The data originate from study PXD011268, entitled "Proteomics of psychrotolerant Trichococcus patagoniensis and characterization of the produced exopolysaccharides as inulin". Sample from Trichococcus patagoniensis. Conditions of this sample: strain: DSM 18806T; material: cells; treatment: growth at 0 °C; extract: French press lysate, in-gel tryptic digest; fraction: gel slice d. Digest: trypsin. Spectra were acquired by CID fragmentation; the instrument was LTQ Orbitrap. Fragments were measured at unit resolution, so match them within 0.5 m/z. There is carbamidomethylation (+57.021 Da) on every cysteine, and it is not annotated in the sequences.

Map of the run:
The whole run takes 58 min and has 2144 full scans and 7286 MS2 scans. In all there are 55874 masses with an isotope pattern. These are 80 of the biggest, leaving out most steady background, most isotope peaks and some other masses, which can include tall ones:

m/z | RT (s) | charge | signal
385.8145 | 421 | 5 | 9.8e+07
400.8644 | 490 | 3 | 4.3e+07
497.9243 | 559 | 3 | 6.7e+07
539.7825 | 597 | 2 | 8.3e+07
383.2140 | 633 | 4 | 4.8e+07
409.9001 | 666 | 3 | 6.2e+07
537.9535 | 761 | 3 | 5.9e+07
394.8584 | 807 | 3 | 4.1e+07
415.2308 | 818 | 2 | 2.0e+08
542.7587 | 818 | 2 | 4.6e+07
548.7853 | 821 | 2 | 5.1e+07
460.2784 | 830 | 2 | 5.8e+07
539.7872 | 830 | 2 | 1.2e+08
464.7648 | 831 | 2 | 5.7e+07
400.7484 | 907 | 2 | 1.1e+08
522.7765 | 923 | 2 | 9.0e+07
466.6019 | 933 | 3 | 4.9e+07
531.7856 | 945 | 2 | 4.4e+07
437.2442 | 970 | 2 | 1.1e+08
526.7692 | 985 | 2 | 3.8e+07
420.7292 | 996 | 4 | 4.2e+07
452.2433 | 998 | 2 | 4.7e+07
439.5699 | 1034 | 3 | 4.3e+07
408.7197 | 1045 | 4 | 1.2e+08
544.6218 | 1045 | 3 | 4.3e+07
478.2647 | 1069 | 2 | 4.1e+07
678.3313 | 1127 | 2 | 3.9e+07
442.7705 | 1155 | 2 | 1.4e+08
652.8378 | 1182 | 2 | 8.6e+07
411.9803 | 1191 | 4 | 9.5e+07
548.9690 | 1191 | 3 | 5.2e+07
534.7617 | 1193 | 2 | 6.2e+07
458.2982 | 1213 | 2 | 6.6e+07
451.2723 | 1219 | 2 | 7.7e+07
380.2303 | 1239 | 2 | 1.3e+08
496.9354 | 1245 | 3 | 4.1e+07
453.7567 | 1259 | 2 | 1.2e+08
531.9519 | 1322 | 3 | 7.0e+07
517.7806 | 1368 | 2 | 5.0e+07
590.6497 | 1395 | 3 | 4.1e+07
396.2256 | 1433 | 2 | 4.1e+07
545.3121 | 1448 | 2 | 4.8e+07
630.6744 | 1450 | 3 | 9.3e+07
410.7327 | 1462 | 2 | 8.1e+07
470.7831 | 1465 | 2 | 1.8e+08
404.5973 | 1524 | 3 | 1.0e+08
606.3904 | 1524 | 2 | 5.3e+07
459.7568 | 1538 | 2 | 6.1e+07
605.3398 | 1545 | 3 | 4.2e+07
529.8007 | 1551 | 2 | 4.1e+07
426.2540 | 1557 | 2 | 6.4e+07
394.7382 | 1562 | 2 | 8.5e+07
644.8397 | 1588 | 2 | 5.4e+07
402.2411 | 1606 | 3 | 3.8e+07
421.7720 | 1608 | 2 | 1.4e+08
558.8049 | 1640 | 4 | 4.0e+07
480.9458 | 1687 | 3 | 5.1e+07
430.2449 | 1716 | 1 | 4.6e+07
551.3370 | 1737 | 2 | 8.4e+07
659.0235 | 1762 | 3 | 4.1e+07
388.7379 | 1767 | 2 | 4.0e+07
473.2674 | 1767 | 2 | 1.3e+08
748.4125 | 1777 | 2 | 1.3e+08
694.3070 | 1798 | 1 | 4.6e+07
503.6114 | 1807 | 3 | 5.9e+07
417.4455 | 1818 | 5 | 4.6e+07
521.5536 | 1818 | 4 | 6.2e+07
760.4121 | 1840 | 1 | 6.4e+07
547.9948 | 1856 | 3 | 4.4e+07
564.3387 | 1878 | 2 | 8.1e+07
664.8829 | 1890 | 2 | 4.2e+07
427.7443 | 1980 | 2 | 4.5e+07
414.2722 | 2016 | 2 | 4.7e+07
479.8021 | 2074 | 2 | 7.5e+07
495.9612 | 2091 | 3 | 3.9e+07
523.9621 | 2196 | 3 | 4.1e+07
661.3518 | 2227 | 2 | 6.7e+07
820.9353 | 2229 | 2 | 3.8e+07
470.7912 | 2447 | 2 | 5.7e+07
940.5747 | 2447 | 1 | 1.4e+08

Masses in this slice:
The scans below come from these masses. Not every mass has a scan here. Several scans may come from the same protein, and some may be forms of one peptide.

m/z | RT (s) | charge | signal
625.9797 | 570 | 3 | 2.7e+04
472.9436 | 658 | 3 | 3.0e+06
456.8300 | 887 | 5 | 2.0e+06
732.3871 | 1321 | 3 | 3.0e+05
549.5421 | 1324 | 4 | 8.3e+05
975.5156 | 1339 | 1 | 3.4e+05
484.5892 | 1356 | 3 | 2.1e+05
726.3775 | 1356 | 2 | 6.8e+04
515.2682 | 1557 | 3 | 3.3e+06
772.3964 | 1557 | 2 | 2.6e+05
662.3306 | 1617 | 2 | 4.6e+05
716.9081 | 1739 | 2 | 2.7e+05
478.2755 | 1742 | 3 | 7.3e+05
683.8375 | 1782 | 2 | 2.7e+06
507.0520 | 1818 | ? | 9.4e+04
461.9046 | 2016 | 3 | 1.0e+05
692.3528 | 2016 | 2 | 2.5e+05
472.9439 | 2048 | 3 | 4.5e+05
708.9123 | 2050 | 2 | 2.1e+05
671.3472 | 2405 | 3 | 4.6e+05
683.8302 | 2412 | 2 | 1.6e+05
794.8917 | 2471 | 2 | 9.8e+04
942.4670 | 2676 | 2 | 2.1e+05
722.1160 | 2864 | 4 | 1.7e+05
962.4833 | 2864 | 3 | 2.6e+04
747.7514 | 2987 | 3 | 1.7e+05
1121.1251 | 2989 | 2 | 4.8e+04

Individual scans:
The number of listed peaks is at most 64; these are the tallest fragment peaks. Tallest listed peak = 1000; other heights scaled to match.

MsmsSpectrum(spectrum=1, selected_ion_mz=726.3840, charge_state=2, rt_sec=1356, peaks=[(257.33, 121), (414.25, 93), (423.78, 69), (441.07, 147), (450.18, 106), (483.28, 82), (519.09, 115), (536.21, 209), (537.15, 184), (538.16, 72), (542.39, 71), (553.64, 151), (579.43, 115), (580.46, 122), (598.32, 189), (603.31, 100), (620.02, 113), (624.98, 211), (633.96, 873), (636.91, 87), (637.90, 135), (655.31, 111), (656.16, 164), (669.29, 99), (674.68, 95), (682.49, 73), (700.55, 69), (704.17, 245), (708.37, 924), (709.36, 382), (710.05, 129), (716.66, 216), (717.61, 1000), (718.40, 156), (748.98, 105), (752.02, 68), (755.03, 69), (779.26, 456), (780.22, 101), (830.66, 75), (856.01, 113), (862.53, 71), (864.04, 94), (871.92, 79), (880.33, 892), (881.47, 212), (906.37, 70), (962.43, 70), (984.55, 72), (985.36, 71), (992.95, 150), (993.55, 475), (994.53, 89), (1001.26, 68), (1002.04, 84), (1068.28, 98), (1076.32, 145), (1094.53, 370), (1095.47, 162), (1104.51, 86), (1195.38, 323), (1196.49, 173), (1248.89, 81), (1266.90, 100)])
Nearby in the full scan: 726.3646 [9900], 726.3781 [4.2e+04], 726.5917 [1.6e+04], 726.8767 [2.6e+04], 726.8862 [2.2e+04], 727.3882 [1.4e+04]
Peak labels: 450.18 (y3 +FRK), 579.43 (y4 +E), 708.37 (y5 +E), 779.26 (y6 +A), 880.33 (y7 +T), 993.55 (y8 +L), 1094.53 (y9 +T), 1195.38 (y10 +T), 598.32 (y10++), 633.96 (y11++ +A), 669.29 (y12++ +A), 862.53 (y7-H2O), 441.07 (b5-H2O), 655.31 (b7-H2O), 656.16 (b7-NH3), 984.55 (b10-H2O), 717.61 (precursor-H2O++), 709.36 (y5 isotope), 780.22 (y6 isotope), 881.47 (y7 isotope), 994.53 (y8 isotope), 1095.47 (y9 isotope), 1196.49 (y10 isotope)
Plausible peptides:
1) NAATTLTAEEFRK, probability 99%
From: Rhodanese-related sulfurtransferase (C8U37_10719, A0A2T5ILE6)

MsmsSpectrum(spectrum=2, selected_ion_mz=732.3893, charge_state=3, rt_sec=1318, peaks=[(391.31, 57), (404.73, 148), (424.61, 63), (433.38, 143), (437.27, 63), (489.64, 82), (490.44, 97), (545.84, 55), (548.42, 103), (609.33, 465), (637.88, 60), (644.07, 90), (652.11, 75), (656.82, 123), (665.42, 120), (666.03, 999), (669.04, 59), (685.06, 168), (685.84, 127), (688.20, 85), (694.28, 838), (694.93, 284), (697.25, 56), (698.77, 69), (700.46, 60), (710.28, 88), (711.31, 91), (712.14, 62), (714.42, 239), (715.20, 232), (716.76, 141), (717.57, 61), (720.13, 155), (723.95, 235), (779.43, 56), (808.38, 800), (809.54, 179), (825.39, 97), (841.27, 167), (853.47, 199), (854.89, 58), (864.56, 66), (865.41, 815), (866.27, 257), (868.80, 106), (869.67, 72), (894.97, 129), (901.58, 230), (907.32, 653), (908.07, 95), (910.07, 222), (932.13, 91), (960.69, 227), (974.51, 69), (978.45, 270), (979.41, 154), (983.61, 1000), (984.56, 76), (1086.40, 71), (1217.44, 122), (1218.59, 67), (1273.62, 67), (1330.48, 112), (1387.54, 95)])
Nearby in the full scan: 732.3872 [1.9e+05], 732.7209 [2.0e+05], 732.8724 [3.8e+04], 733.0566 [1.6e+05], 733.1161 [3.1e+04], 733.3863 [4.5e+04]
Peak labels: 711.31 (y6), 808.38 (y7 +P), 404.73 (y7++), 865.41 (y8 +G), 433.38 (y8++), 853.47 (y17++), 910.07 (y18++ +I), 983.61 (y19++ +F), 698.77 (y20+++ +K), 779.43 (b7), 907.32 (b8 +K), 666.03 (b13++), 932.13 (b18++), 960.69 (b19++ +G), 974.51 (y19-H2O++), 656.82 (b13-H2O++), 609.33 (y12++ or b12++), 694.28 (b14++ or y6-NH3), 978.45 (y9 or b9), 809.54 (y7 isotope), 866.27 (y8 isotope)
Plausible peptides:
1) TKFISSDKAPAAIGPYSQGTR, probability 99%
From: 2-iminobutanoate/2-iminopropanoate deaminase (C8U37_10514, A0A2T5IMY2)

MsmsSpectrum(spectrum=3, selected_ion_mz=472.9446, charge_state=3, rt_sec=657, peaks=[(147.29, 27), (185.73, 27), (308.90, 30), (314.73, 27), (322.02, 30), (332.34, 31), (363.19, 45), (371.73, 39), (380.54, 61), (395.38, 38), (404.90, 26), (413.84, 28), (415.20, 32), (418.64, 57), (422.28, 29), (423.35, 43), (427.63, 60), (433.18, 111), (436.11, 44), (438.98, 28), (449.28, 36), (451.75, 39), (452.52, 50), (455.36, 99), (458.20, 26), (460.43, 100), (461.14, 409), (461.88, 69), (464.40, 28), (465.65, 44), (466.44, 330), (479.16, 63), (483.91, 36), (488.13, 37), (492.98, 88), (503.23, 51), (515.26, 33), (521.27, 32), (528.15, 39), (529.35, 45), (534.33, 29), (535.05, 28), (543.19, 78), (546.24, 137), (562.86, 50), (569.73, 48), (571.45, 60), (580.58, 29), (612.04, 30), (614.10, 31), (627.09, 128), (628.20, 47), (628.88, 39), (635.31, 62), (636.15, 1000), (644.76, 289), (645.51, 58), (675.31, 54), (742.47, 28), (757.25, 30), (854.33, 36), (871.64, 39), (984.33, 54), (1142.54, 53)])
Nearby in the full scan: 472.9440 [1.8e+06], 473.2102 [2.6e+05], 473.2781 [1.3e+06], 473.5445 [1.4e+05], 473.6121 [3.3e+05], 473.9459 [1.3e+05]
Peak labels: 395.38 (y7++), 644.76 (y12++), 314.73 (b6++), 636.15 (b12++), 546.24 (y5-NH3), 627.09 (b12-H2O++), 492.98 (b9++ or y9++)
Plausible peptides:
1) KTSDVPIIMLTAK, probability 60%
From: Transcriptional regulatory protein WalR (C8U37_11756, A0A2T5IF72), if the peptide is right

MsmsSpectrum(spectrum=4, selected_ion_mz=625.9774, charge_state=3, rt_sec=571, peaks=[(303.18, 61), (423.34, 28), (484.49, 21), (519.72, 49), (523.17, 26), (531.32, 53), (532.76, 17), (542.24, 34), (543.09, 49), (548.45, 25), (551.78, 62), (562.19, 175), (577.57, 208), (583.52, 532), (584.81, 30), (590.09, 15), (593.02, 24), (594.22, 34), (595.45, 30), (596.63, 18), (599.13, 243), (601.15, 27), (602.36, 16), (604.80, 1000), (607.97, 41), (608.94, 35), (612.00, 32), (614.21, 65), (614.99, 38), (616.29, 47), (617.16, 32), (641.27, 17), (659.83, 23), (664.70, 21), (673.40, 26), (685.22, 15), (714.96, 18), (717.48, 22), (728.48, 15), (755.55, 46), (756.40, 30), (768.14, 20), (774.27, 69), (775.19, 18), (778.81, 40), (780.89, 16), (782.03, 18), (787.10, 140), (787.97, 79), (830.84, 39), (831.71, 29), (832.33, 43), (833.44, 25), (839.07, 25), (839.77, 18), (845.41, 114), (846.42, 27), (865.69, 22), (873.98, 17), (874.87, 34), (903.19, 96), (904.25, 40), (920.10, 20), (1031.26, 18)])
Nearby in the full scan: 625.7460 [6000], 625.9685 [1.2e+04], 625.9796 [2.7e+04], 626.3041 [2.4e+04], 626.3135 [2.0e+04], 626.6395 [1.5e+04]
Peak labels: 303.18 (y3 +VGK), 548.45 (b8++), 787.10 (b12++), 577.57 (b14+++ +VG)
Plausible peptides:
1) [Gln->pyro-Glu]-QYQKFCEQHLLDVGK, probability 60%
From: O-acetyl-ADP-ribose deacetylase (Regulator of RNase III) (C8U37_10286, A0A2T5IQ83), if the peptide is right

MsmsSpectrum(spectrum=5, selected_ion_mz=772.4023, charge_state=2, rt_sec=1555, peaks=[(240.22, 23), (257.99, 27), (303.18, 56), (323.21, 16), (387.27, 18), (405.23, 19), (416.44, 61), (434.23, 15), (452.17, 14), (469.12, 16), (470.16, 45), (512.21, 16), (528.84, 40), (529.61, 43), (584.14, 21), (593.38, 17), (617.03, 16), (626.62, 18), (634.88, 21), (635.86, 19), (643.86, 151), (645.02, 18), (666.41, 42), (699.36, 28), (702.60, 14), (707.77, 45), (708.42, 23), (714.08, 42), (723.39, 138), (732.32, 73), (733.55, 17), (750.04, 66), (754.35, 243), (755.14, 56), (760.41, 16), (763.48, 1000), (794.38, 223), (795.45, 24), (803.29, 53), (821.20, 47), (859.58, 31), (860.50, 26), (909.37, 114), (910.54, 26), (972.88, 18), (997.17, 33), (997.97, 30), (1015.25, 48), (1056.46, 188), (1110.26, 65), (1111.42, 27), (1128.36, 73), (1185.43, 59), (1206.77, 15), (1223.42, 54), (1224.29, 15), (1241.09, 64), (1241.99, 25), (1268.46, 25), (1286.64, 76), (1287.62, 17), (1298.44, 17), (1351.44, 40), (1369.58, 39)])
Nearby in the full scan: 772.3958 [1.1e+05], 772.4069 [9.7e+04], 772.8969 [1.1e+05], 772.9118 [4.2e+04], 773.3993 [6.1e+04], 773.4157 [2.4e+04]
Peak labels: 303.18 (y3 +GAR), 666.41 (y6 +HIL), 723.39 (y7 +G), 794.38 (y8 +A), 909.37 (y9 +D), 1056.46 (y10 +F), 528.84 (y10++), 1185.43 (y11 +E), 1286.64 (y12 +T), 643.86 (y12++), 707.77 (y13++ +K), 257.99 (b2 +EK), 821.20 (b7), 1015.25 (b9 +GH), 1128.36 (b10 +I), 1369.58 (b13 +LGA), 1268.46 (y12-H2O), 240.22 (b2-H2O), 470.16 (b4-H2O), 732.32 (b6-H2O), 803.29 (b7-H2O), 1223.42 (b11-H2O), 1351.44 (b13-H2O), 763.48 (precursor-H2O++), 795.45 (y8 isotope), 910.54 (y9 isotope), 1224.29 (b11-H2O isotope), 1287.62 (y12 isotope)
Plausible peptides:
1) EKTEFDAGHILGAR, probability 99%
From: Rhodanese-related sulfurtransferase (C8U37_10719, A0A2T5ILE6)

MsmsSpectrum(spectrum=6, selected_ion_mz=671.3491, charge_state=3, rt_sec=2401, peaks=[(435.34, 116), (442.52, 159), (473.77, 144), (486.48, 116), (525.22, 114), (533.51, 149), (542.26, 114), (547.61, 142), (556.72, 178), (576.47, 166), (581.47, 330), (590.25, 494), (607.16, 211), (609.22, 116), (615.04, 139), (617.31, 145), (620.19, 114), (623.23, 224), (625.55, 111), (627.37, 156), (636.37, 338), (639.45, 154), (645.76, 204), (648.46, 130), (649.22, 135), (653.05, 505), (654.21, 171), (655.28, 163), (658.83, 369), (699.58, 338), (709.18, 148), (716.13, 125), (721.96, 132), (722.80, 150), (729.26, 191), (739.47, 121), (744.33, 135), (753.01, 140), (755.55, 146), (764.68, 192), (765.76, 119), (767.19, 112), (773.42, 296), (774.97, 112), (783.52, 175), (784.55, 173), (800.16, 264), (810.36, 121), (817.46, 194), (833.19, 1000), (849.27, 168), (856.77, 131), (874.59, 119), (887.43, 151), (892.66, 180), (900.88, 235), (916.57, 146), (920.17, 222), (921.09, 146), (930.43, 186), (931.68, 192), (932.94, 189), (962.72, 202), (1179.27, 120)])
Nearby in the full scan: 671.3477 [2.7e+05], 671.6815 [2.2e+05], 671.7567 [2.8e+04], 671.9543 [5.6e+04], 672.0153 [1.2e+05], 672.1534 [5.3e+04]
Peak labels: 623.23 (y5), 833.19 (y7 +PI), 653.05 (y12++), 783.52 (y14++ +IF), 590.25 (b11++), 753.01 (b14++ +PID), 542.26 (b5-H2O), 581.47 (b11-H2O++)
Plausible peptides:
1) KNGFIFSSGQLPIDMETK, probability 90%
From: 2-iminobutanoate/2-iminopropanoate deaminase (C8U37_10514, A0A2T5IMY2)

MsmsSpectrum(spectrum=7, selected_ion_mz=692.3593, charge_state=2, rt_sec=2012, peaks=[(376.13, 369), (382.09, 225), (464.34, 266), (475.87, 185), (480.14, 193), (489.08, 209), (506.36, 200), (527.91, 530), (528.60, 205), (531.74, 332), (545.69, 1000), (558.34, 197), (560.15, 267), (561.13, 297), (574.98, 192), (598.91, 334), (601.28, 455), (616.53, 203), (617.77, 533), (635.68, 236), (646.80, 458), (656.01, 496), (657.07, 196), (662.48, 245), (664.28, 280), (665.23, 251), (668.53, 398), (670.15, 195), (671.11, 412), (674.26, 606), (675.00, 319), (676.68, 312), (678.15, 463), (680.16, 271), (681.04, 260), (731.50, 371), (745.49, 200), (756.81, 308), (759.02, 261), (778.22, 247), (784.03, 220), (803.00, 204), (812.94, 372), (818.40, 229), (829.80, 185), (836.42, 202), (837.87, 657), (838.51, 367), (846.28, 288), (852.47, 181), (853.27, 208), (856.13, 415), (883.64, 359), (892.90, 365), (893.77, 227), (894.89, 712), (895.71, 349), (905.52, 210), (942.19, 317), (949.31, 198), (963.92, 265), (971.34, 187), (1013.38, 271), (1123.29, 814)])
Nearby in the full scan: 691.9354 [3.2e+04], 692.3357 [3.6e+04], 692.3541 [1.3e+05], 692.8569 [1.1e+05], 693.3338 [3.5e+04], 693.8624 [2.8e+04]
Peak labels: 838.51 (y8), 1123.29 (y11 +DLG), 635.68 (y12++ +M[Oxidation]), 376.13 (b3 +LM[Oxidation]D), 489.08 (b4 +L), 856.13 (b7 +GFY)
Plausible peptides:
1) LM[Oxidation]DLGFYPGGAVK, probability 98%
From: Ferrous iron transport protein A (C8U37_10875, A0A2T5IL06)

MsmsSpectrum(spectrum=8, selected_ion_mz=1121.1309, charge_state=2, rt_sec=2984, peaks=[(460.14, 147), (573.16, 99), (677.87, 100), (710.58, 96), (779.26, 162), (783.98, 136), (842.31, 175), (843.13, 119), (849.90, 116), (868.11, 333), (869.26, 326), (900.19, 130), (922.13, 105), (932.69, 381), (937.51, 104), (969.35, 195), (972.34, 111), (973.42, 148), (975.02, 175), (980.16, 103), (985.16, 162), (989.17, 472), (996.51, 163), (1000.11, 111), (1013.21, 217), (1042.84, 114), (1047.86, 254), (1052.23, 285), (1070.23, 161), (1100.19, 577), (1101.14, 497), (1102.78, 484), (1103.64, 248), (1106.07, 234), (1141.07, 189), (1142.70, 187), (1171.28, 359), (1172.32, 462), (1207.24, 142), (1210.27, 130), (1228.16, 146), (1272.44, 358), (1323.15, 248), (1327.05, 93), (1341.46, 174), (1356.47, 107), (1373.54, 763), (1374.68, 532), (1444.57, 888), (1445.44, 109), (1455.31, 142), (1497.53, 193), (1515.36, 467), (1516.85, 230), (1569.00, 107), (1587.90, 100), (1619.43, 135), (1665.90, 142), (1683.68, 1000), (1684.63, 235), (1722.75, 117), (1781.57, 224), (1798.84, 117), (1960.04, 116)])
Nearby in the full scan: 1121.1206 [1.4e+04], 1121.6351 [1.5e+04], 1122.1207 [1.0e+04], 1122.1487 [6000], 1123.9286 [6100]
Peak labels: 460.14 (y4), 573.16 (y5 +L), 900.19 (y8 +NNV), 1013.21 (y9 +L), 1100.19 (y10 +S), 1171.28 (y11 +A), 1272.44 (y12 +T), 1373.54 (y13 +T), 1444.57 (y14 +A), 1683.68 (y17 +PAA), 842.31 (y17++), 1798.84 (y18 +D), 1000.11 (y20++ +VT), 868.11 (b9), 969.35 (b10 +T), 1070.23 (b11 +T), 1228.16 (b13 +AS), 1341.46 (b14 +L), 1455.31 (b15 +N), 1781.57 (b18 +NVL), 1356.47 (y13-NH3), 1497.53 (y15-H2O), 779.26 (b8-H2O), 1052.23 (b11-H2O), 1210.27 (b13-H2O), 1101.14 (y10 isotope), 1374.68 (y13 isotope), 1445.44 (y14 isotope), 1684.63 (y17 isotope)
Plausible peptides:
1) ELVTDPAAATTASLNNVLTIVK, probability 99%
From: 2-iminobutanoate/2-iminopropanoate deaminase (C8U37_10514, A0A2T5IMY2)

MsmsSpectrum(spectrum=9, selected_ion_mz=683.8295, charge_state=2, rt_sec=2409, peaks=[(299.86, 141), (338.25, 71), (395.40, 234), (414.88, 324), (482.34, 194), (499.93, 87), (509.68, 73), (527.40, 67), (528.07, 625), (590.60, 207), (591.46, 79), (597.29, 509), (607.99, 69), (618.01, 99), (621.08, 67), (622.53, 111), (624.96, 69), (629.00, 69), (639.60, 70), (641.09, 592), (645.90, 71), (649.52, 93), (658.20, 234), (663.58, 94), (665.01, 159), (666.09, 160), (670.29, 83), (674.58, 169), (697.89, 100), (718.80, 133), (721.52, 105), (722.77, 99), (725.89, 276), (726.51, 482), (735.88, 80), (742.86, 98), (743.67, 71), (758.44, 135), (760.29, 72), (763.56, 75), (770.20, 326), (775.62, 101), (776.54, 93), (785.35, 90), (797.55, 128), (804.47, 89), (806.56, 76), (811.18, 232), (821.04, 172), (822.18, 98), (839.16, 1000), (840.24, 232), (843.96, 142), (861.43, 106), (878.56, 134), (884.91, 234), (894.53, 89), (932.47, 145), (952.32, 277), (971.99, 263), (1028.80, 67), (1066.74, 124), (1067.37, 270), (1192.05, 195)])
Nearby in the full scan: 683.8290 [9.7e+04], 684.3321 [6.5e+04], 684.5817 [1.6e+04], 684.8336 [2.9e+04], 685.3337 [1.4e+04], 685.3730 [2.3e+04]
Peak labels: 597.29 (y5), 726.51 (y6 +E), 839.16 (y7 +L), 952.32 (y8 +I), 1067.37 (y9 +D), 590.60 (y10++ +L), 299.86 (b3 +DAL), 414.88 (b4 +D), 528.07 (b5 +I), 641.09 (b6 +L), 770.20 (b7 +E), 674.58 (precursor-H2O++), 840.24 (y7 isotope)
Plausible peptides:
1) DALDILEDSGYR, probability 99%
From: CBS domain-containing protein (C8U37_11751, A0A2T5IF51)

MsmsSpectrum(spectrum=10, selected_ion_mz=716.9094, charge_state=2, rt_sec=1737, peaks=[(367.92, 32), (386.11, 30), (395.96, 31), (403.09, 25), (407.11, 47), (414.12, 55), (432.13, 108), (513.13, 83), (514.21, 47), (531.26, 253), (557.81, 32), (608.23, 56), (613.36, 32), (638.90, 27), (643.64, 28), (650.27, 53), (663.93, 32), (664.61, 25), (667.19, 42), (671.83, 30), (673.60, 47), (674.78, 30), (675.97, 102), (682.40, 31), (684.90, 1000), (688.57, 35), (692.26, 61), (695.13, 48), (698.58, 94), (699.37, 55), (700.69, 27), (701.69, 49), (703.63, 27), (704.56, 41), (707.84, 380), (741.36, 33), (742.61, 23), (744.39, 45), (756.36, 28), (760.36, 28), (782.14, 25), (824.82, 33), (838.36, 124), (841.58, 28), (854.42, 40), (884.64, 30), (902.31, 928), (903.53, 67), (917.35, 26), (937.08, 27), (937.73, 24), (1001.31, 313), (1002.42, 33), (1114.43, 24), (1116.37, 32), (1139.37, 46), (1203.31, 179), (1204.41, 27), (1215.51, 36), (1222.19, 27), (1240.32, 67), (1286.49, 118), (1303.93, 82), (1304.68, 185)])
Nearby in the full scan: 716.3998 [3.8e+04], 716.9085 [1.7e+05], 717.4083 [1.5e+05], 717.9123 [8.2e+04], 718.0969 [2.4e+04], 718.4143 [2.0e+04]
Peak labels: 692.26 (y6), 902.31 (y8 +PI), 1116.37 (y10 +DV), 1203.31 (y11 +S), 1304.68 (y12 +T), 531.26 (b5), 741.36 (b7 +PI), 854.42 (b8 +I), 1114.43 (b10 +M[Oxidation]L), 1215.51 (b11 +T), 1286.49 (b12 +A), 513.13 (b5-H2O), 432.13 (y4 or b4), 1001.31 (y9 or b9), 707.84 (precursor-H2O++), 1204.41 (y11 isotope)
Plausible peptides:
1) KTSDVPIIM[Oxidation]LTAK, probability 99%
From: Transcriptional regulatory protein WalR (C8U37_11756, A0A2T5IF72)

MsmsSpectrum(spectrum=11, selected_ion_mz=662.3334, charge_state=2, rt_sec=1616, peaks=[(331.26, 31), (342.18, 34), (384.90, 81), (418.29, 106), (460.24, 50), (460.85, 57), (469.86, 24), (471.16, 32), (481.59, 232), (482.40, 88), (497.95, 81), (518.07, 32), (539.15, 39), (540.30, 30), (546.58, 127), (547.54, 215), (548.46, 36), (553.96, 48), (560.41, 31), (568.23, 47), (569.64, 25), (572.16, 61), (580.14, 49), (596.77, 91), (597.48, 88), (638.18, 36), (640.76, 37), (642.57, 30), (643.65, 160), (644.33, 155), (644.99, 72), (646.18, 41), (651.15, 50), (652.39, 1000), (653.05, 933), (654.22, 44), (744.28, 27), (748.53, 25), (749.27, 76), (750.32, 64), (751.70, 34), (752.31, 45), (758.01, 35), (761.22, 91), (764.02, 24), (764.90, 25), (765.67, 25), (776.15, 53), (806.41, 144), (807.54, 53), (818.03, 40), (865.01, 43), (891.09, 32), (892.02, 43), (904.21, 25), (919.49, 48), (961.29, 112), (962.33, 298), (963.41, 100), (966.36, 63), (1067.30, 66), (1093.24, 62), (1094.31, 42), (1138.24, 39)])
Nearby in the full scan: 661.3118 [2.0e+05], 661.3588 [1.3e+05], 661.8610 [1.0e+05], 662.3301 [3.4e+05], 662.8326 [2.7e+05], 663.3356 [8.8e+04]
Against scan 1, this peptide measures about 128.10 Da lighter. Moved by the same mass: that scan's y5 to 580.14 (y4 here), y6 to 651.15 (y5 here), y7 to 752.31 (y6 here), y9 to 966.36 (y8 here), y10 to 1067.30 (y9 here).
Peak labels: 580.14 (y4), 651.15 (y5 +A), 752.31 (y6 +T), 966.36 (y8 +TL), 1067.30 (y9 +T), 572.16 (b6), 744.28 (b8 +TA), 653.05 (precursor-H2O++)
Plausible peptides:
1) NAATTLTAEEFR, probability 99%
From: Rhodanese-related sulfurtransferase (C8U37_10719, A0A2T5ILE6)

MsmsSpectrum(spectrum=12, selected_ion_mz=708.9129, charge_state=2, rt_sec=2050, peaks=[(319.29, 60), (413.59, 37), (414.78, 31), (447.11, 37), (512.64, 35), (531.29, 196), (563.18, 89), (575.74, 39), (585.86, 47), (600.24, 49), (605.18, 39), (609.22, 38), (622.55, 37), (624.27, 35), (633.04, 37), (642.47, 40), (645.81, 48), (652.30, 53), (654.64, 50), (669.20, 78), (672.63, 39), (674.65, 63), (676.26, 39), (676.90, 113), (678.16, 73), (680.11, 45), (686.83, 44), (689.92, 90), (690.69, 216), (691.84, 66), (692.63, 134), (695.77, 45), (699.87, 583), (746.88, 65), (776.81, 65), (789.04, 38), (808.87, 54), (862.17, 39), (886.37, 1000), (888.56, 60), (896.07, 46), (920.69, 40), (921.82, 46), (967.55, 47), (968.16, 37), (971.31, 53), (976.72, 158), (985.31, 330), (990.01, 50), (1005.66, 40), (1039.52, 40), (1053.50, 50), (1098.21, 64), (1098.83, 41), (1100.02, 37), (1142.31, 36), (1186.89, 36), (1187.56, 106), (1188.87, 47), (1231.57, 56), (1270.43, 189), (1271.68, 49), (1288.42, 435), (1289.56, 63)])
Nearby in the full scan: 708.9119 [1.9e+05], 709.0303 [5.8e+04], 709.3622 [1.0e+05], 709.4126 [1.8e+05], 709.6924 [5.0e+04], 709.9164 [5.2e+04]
Relative to scan 10, this peptide measures about 15.99 Da lighter. Shared peaks include that scan's b5. Shifted by that mass: that scan's b12 to 1270.43, y6 to 676.26, y8 to 886.37, y11 to 1187.56, y12 to 1288.42.
Peak labels: 563.18 (y5), 676.26 (y6 +I), 886.37 (y8 +PI), 1187.56 (y11 +SDV), 1288.42 (y12 +T), 531.29 (b5), 1270.43 (b12), 985.31 (y9 or b9), 699.87 (precursor-H2O++), 1289.56 (y12 isotope)
Plausible peptides:
1) KTSDVPIIMLTAK, probability 99%
From: Transcriptional regulatory protein WalR (C8U37_11756, A0A2T5IF72)

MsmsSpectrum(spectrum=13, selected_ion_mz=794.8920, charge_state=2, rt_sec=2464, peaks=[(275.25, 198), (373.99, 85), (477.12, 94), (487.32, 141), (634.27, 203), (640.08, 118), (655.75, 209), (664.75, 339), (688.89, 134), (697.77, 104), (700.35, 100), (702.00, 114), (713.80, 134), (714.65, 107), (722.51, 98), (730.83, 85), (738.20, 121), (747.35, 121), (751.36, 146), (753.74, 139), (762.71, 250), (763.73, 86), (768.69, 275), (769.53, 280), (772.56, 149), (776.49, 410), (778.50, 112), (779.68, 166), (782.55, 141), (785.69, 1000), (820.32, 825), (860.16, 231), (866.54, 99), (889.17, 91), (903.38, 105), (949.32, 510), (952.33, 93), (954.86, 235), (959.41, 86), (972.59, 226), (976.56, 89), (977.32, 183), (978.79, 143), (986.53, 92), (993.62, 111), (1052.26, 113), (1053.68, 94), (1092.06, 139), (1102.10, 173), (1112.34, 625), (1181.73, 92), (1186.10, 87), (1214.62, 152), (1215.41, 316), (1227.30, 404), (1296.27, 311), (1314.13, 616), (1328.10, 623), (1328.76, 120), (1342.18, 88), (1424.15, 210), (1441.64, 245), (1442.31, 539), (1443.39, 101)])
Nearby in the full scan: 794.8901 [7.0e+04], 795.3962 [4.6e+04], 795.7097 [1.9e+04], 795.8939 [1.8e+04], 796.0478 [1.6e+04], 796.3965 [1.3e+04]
Peak labels: 275.25 (y2 +QK), 373.99 (y3 +V), 487.32 (y4 +L), 634.27 (y5 +M[Oxidation]), 820.32 (y6 +W), 949.32 (y7 +E), 1112.34 (y8 +Y), 1227.30 (y9 +D), 664.75 (y10++ +T), 738.20 (y11++ +F), 477.12 (b4), 640.08 (b5 +Y), 1215.41 (b9), 1442.31 (b11 +VQ), 785.69 (precursor-H2O++), 1443.39 (b11 isotope)
Plausible peptides:
1) LFTDYEWM[Oxidation]LVQK, probability 99%
From: Uncharacterized protein (C8U37_106103, A0A2T5IMC7)

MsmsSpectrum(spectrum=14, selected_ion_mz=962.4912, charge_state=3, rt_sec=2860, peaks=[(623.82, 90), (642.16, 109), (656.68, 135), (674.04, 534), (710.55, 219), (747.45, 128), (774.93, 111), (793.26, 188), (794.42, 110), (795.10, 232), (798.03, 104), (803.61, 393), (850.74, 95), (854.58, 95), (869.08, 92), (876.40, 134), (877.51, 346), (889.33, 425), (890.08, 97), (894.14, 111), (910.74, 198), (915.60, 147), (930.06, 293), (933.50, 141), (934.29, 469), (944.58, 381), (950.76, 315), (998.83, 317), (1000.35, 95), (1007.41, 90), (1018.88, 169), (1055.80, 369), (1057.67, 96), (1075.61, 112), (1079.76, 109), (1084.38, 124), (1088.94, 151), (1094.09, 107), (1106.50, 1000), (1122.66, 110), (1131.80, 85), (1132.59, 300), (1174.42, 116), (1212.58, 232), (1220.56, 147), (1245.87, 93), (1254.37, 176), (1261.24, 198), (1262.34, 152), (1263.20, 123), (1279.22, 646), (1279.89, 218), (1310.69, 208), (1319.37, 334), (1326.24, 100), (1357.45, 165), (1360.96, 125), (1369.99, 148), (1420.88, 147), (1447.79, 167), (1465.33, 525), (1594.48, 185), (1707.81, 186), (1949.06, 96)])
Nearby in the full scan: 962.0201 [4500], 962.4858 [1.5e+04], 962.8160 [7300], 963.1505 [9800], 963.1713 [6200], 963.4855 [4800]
Peak labels: 674.04 (y6), 889.33 (y8 +NT), 1132.59 (y10 +NE), 1279.22 (y11 +F), 1465.33 (y12 +W), 1594.48 (y13 +E), 1707.81 (y14 +L), 854.58 (y14++), 1088.94 (y18++), 803.61 (b13++), 877.51 (b14++ +F), 934.29 (b15++ +N), 998.83 (b16++ +E), 1055.80 (b17++ +N), 1106.50 (b18++ +T), 1212.58 (b20++ +PD), 1319.37 (b22++ +TI), 1369.99 (b23++ +T), 1000.35 (y9-H2O), 933.50 (b8-H2O), 798.03 (y13++ or y20+++), 910.74 (y15++ or y23-H2O+++), 1310.69 (y22++ or b22-H2O++)
Plausible peptides:
1) HQIDSEKINLLEWFNENTPDTITK, probability 99%
From: Uncharacterized protein (C8U37_106103, A0A2T5IMC7)

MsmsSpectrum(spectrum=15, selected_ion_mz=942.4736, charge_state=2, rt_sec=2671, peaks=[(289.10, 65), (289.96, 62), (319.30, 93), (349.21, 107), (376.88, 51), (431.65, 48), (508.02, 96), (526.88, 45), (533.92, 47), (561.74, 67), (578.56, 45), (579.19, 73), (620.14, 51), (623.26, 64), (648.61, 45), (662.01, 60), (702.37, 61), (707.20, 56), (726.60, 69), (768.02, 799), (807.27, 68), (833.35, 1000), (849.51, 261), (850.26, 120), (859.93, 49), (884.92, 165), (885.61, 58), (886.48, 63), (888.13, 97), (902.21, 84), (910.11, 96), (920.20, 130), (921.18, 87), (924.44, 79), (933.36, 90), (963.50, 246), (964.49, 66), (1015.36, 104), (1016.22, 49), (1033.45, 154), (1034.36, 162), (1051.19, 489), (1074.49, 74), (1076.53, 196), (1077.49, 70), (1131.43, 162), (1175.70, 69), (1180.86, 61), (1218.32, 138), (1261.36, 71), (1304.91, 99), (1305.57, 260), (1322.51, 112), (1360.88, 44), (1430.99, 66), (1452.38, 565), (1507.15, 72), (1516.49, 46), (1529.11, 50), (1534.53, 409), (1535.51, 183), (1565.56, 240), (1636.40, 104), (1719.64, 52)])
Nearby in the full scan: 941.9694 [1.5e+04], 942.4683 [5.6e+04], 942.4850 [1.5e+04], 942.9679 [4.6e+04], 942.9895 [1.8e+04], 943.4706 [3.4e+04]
Peak labels: 376.88 (y3 +ETK), 508.02 (y4 +M), 623.26 (y5 +D), 833.35 (y7 +PI), 1074.49 (y9 +QL), 1131.43 (y10 +G), 1218.32 (y11 +S), 1305.57 (y12 +S), 1452.38 (y13 +F), 726.60 (y13++), 1565.56 (y14 +I), 579.19 (b5), 1051.19 (b10), 1261.36 (b12 +PI), 1636.40 (b15 +DME), 920.20 (b9-H2O), 1033.45 (b10-H2O), 1034.36 (b10-NH3), 1719.64 (b16-H2O), 933.36 (precursor-H2O++)
Plausible peptides:
1) NGFIFSSGQLPIDMETK, probability 99%
From: 2-iminobutanoate/2-iminopropanoate deaminase (C8U37_10514, A0A2T5IMY2)

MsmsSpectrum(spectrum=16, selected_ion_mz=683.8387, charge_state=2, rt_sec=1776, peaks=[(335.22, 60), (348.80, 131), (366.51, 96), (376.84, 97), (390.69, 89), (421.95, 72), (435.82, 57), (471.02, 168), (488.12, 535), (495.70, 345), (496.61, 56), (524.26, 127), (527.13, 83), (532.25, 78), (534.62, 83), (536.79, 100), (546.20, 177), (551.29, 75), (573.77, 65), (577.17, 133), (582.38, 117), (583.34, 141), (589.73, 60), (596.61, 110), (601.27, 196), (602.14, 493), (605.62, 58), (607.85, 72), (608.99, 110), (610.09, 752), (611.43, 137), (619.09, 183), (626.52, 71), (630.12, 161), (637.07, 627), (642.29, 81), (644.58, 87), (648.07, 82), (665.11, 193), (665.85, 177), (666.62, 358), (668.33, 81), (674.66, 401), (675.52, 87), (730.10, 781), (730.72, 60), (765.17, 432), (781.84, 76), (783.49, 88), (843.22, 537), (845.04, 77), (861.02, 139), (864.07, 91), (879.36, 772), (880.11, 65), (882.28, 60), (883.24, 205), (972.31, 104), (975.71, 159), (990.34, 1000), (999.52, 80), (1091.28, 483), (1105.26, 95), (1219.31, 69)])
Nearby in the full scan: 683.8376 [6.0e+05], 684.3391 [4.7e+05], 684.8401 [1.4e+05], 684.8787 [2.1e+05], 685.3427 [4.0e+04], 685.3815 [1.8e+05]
Peak labels: 488.12 (y4), 602.14 (y5 +N), 730.10 (y6 +K), 843.22 (y7 +L), 421.95 (y7++), 990.34 (y8 +F), 495.70 (y8++), 577.17 (y9++ +Y), 605.62 (y10++ +G), 376.84 (b4), 524.26 (b5 +F), 637.07 (b6 +L), 765.17 (b7 +K), 879.36 (b8 +N), 1091.28 (b10 +PD), 546.20 (b10++), 1219.31 (b11 +Q), 610.09 (b11++), 471.02 (y4-NH3), 972.31 (y8-H2O), 619.09 (b6-H2O), 674.66 (precursor-H2O++)
Plausible peptides:
1) GVGYFLKNPDQE, probability 99%
From: Transcriptional regulatory protein WalR (C8U37_11756, A0A2T5IF72)

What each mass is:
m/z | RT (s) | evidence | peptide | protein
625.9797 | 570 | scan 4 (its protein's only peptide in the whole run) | [Gln->pyro-Glu]-QYQKFCEQHLLDVGK (uncertain) | O-acetyl-ADP-ribose deacetylase (Regulator of RNase III) (A0A2T5IQ83), if the peptide is right (rests on one peptide)
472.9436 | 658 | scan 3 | KTSDVPIIMLTAK (uncertain) | Transcriptional regulatory protein WalR (A0A2T5IF72), if the peptide is right
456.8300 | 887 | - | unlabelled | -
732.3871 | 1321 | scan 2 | TKFISSDKAPAAIGPYSQGTR | 2-iminobutanoate/2-iminopropanoate deaminase (A0A2T5IMY2)
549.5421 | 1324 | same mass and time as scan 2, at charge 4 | TKFISSDKAPAAIGPYSQGTR | 2-iminobutanoate/2-iminopropanoate deaminase (A0A2T5IMY2)
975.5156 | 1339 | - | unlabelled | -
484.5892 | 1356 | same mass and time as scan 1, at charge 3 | NAATTLTAEEFRK | Rhodanese-related sulfurtransferase (A0A2T5ILE6)
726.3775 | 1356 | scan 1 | NAATTLTAEEFRK | Rhodanese-related sulfurtransferase (A0A2T5ILE6)
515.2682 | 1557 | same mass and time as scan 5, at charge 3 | EKTEFDAGHILGAR | Rhodanese-related sulfurtransferase (A0A2T5ILE6)
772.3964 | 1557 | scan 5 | EKTEFDAGHILGAR | Rhodanese-related sulfurtransferase (A0A2T5ILE6)
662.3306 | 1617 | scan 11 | NAATTLTAEEFR | Rhodanese-related sulfurtransferase (A0A2T5ILE6)
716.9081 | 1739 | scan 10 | KTSDVPIIM[Oxidation]LTAK | Transcriptional regulatory protein WalR (A0A2T5IF72)
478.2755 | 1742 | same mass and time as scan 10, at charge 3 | KTSDVPIIM[Oxidation]LTAK | Transcriptional regulatory protein WalR (A0A2T5IF72)
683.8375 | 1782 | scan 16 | GVGYFLKNPDQE | Transcriptional regulatory protein WalR (A0A2T5IF72)
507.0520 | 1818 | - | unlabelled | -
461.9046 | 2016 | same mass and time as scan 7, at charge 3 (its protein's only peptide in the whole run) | LM[Oxidation]DLGFYPGGAVK | Ferrous iron transport protein A (A0A2T5IL06) (rests on one peptide)
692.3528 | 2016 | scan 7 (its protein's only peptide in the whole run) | LM[Oxidation]DLGFYPGGAVK | Ferrous iron transport protein A (A0A2T5IL06) (rests on one peptide)
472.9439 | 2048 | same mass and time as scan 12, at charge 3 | KTSDVPIIMLTAK | Transcriptional regulatory protein WalR (A0A2T5IF72)
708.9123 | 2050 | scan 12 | KTSDVPIIMLTAK | Transcriptional regulatory protein WalR (A0A2T5IF72)
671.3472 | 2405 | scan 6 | KNGFIFSSGQLPIDMETK | 2-iminobutanoate/2-iminopropanoate deaminase (A0A2T5IMY2)
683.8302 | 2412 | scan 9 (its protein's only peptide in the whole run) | DALDILEDSGYR | CBS domain-containing protein (A0A2T5IF51) (rests on one peptide)
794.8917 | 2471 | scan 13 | LFTDYEWM[Oxidation]LVQK | Uncharacterized protein (A0A2T5IMC7)
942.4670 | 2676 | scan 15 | NGFIFSSGQLPIDMETK | 2-iminobutanoate/2-iminopropanoate deaminase (A0A2T5IMY2)
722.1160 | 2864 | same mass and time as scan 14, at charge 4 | HQIDSEKINLLEWFNENTPDTITK | Uncharacterized protein (A0A2T5IMC7)
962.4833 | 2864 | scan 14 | HQIDSEKINLLEWFNENTPDTITK | Uncharacterized protein (A0A2T5IMC7)
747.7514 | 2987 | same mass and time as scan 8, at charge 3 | ELVTDPAAATTASLNNVLTIVK | 2-iminobutanoate/2-iminopropanoate deaminase (A0A2T5IMY2)
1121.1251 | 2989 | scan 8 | ELVTDPAAATTASLNNVLTIVK | 2-iminobutanoate/2-iminopropanoate deaminase (A0A2T5IMY2)

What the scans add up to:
- Scans 1, 5 and 11: 3 peptides of Rhodanese-related sulfurtransferase (C8U37_10719, A0A2T5ILE6). These scans cover residues 33-45 and 57-70 of its 133 residues.
- Scans 2, 6, 8 and 15: 4 peptides of 2-iminobutanoate/2-iminopropanoate deaminase (C8U37_10514, A0A2T5IMY2). These scans cover residues 2-62 of its 125 residues.
- Scans 10, 12 and 16: 2 peptides of Transcriptional regulatory protein WalR (C8U37_11756, A0A2T5IF72). These scans cover residues 69-81 and 224-235 of its 235 residues. Scan 3 may belong here too.
- Scans 13 and 14: 2 peptides of Uncharacterized protein (C8U37_106103, A0A2T5IMC7). These scans cover residues 56-67 and 152-175 of its 178 residues.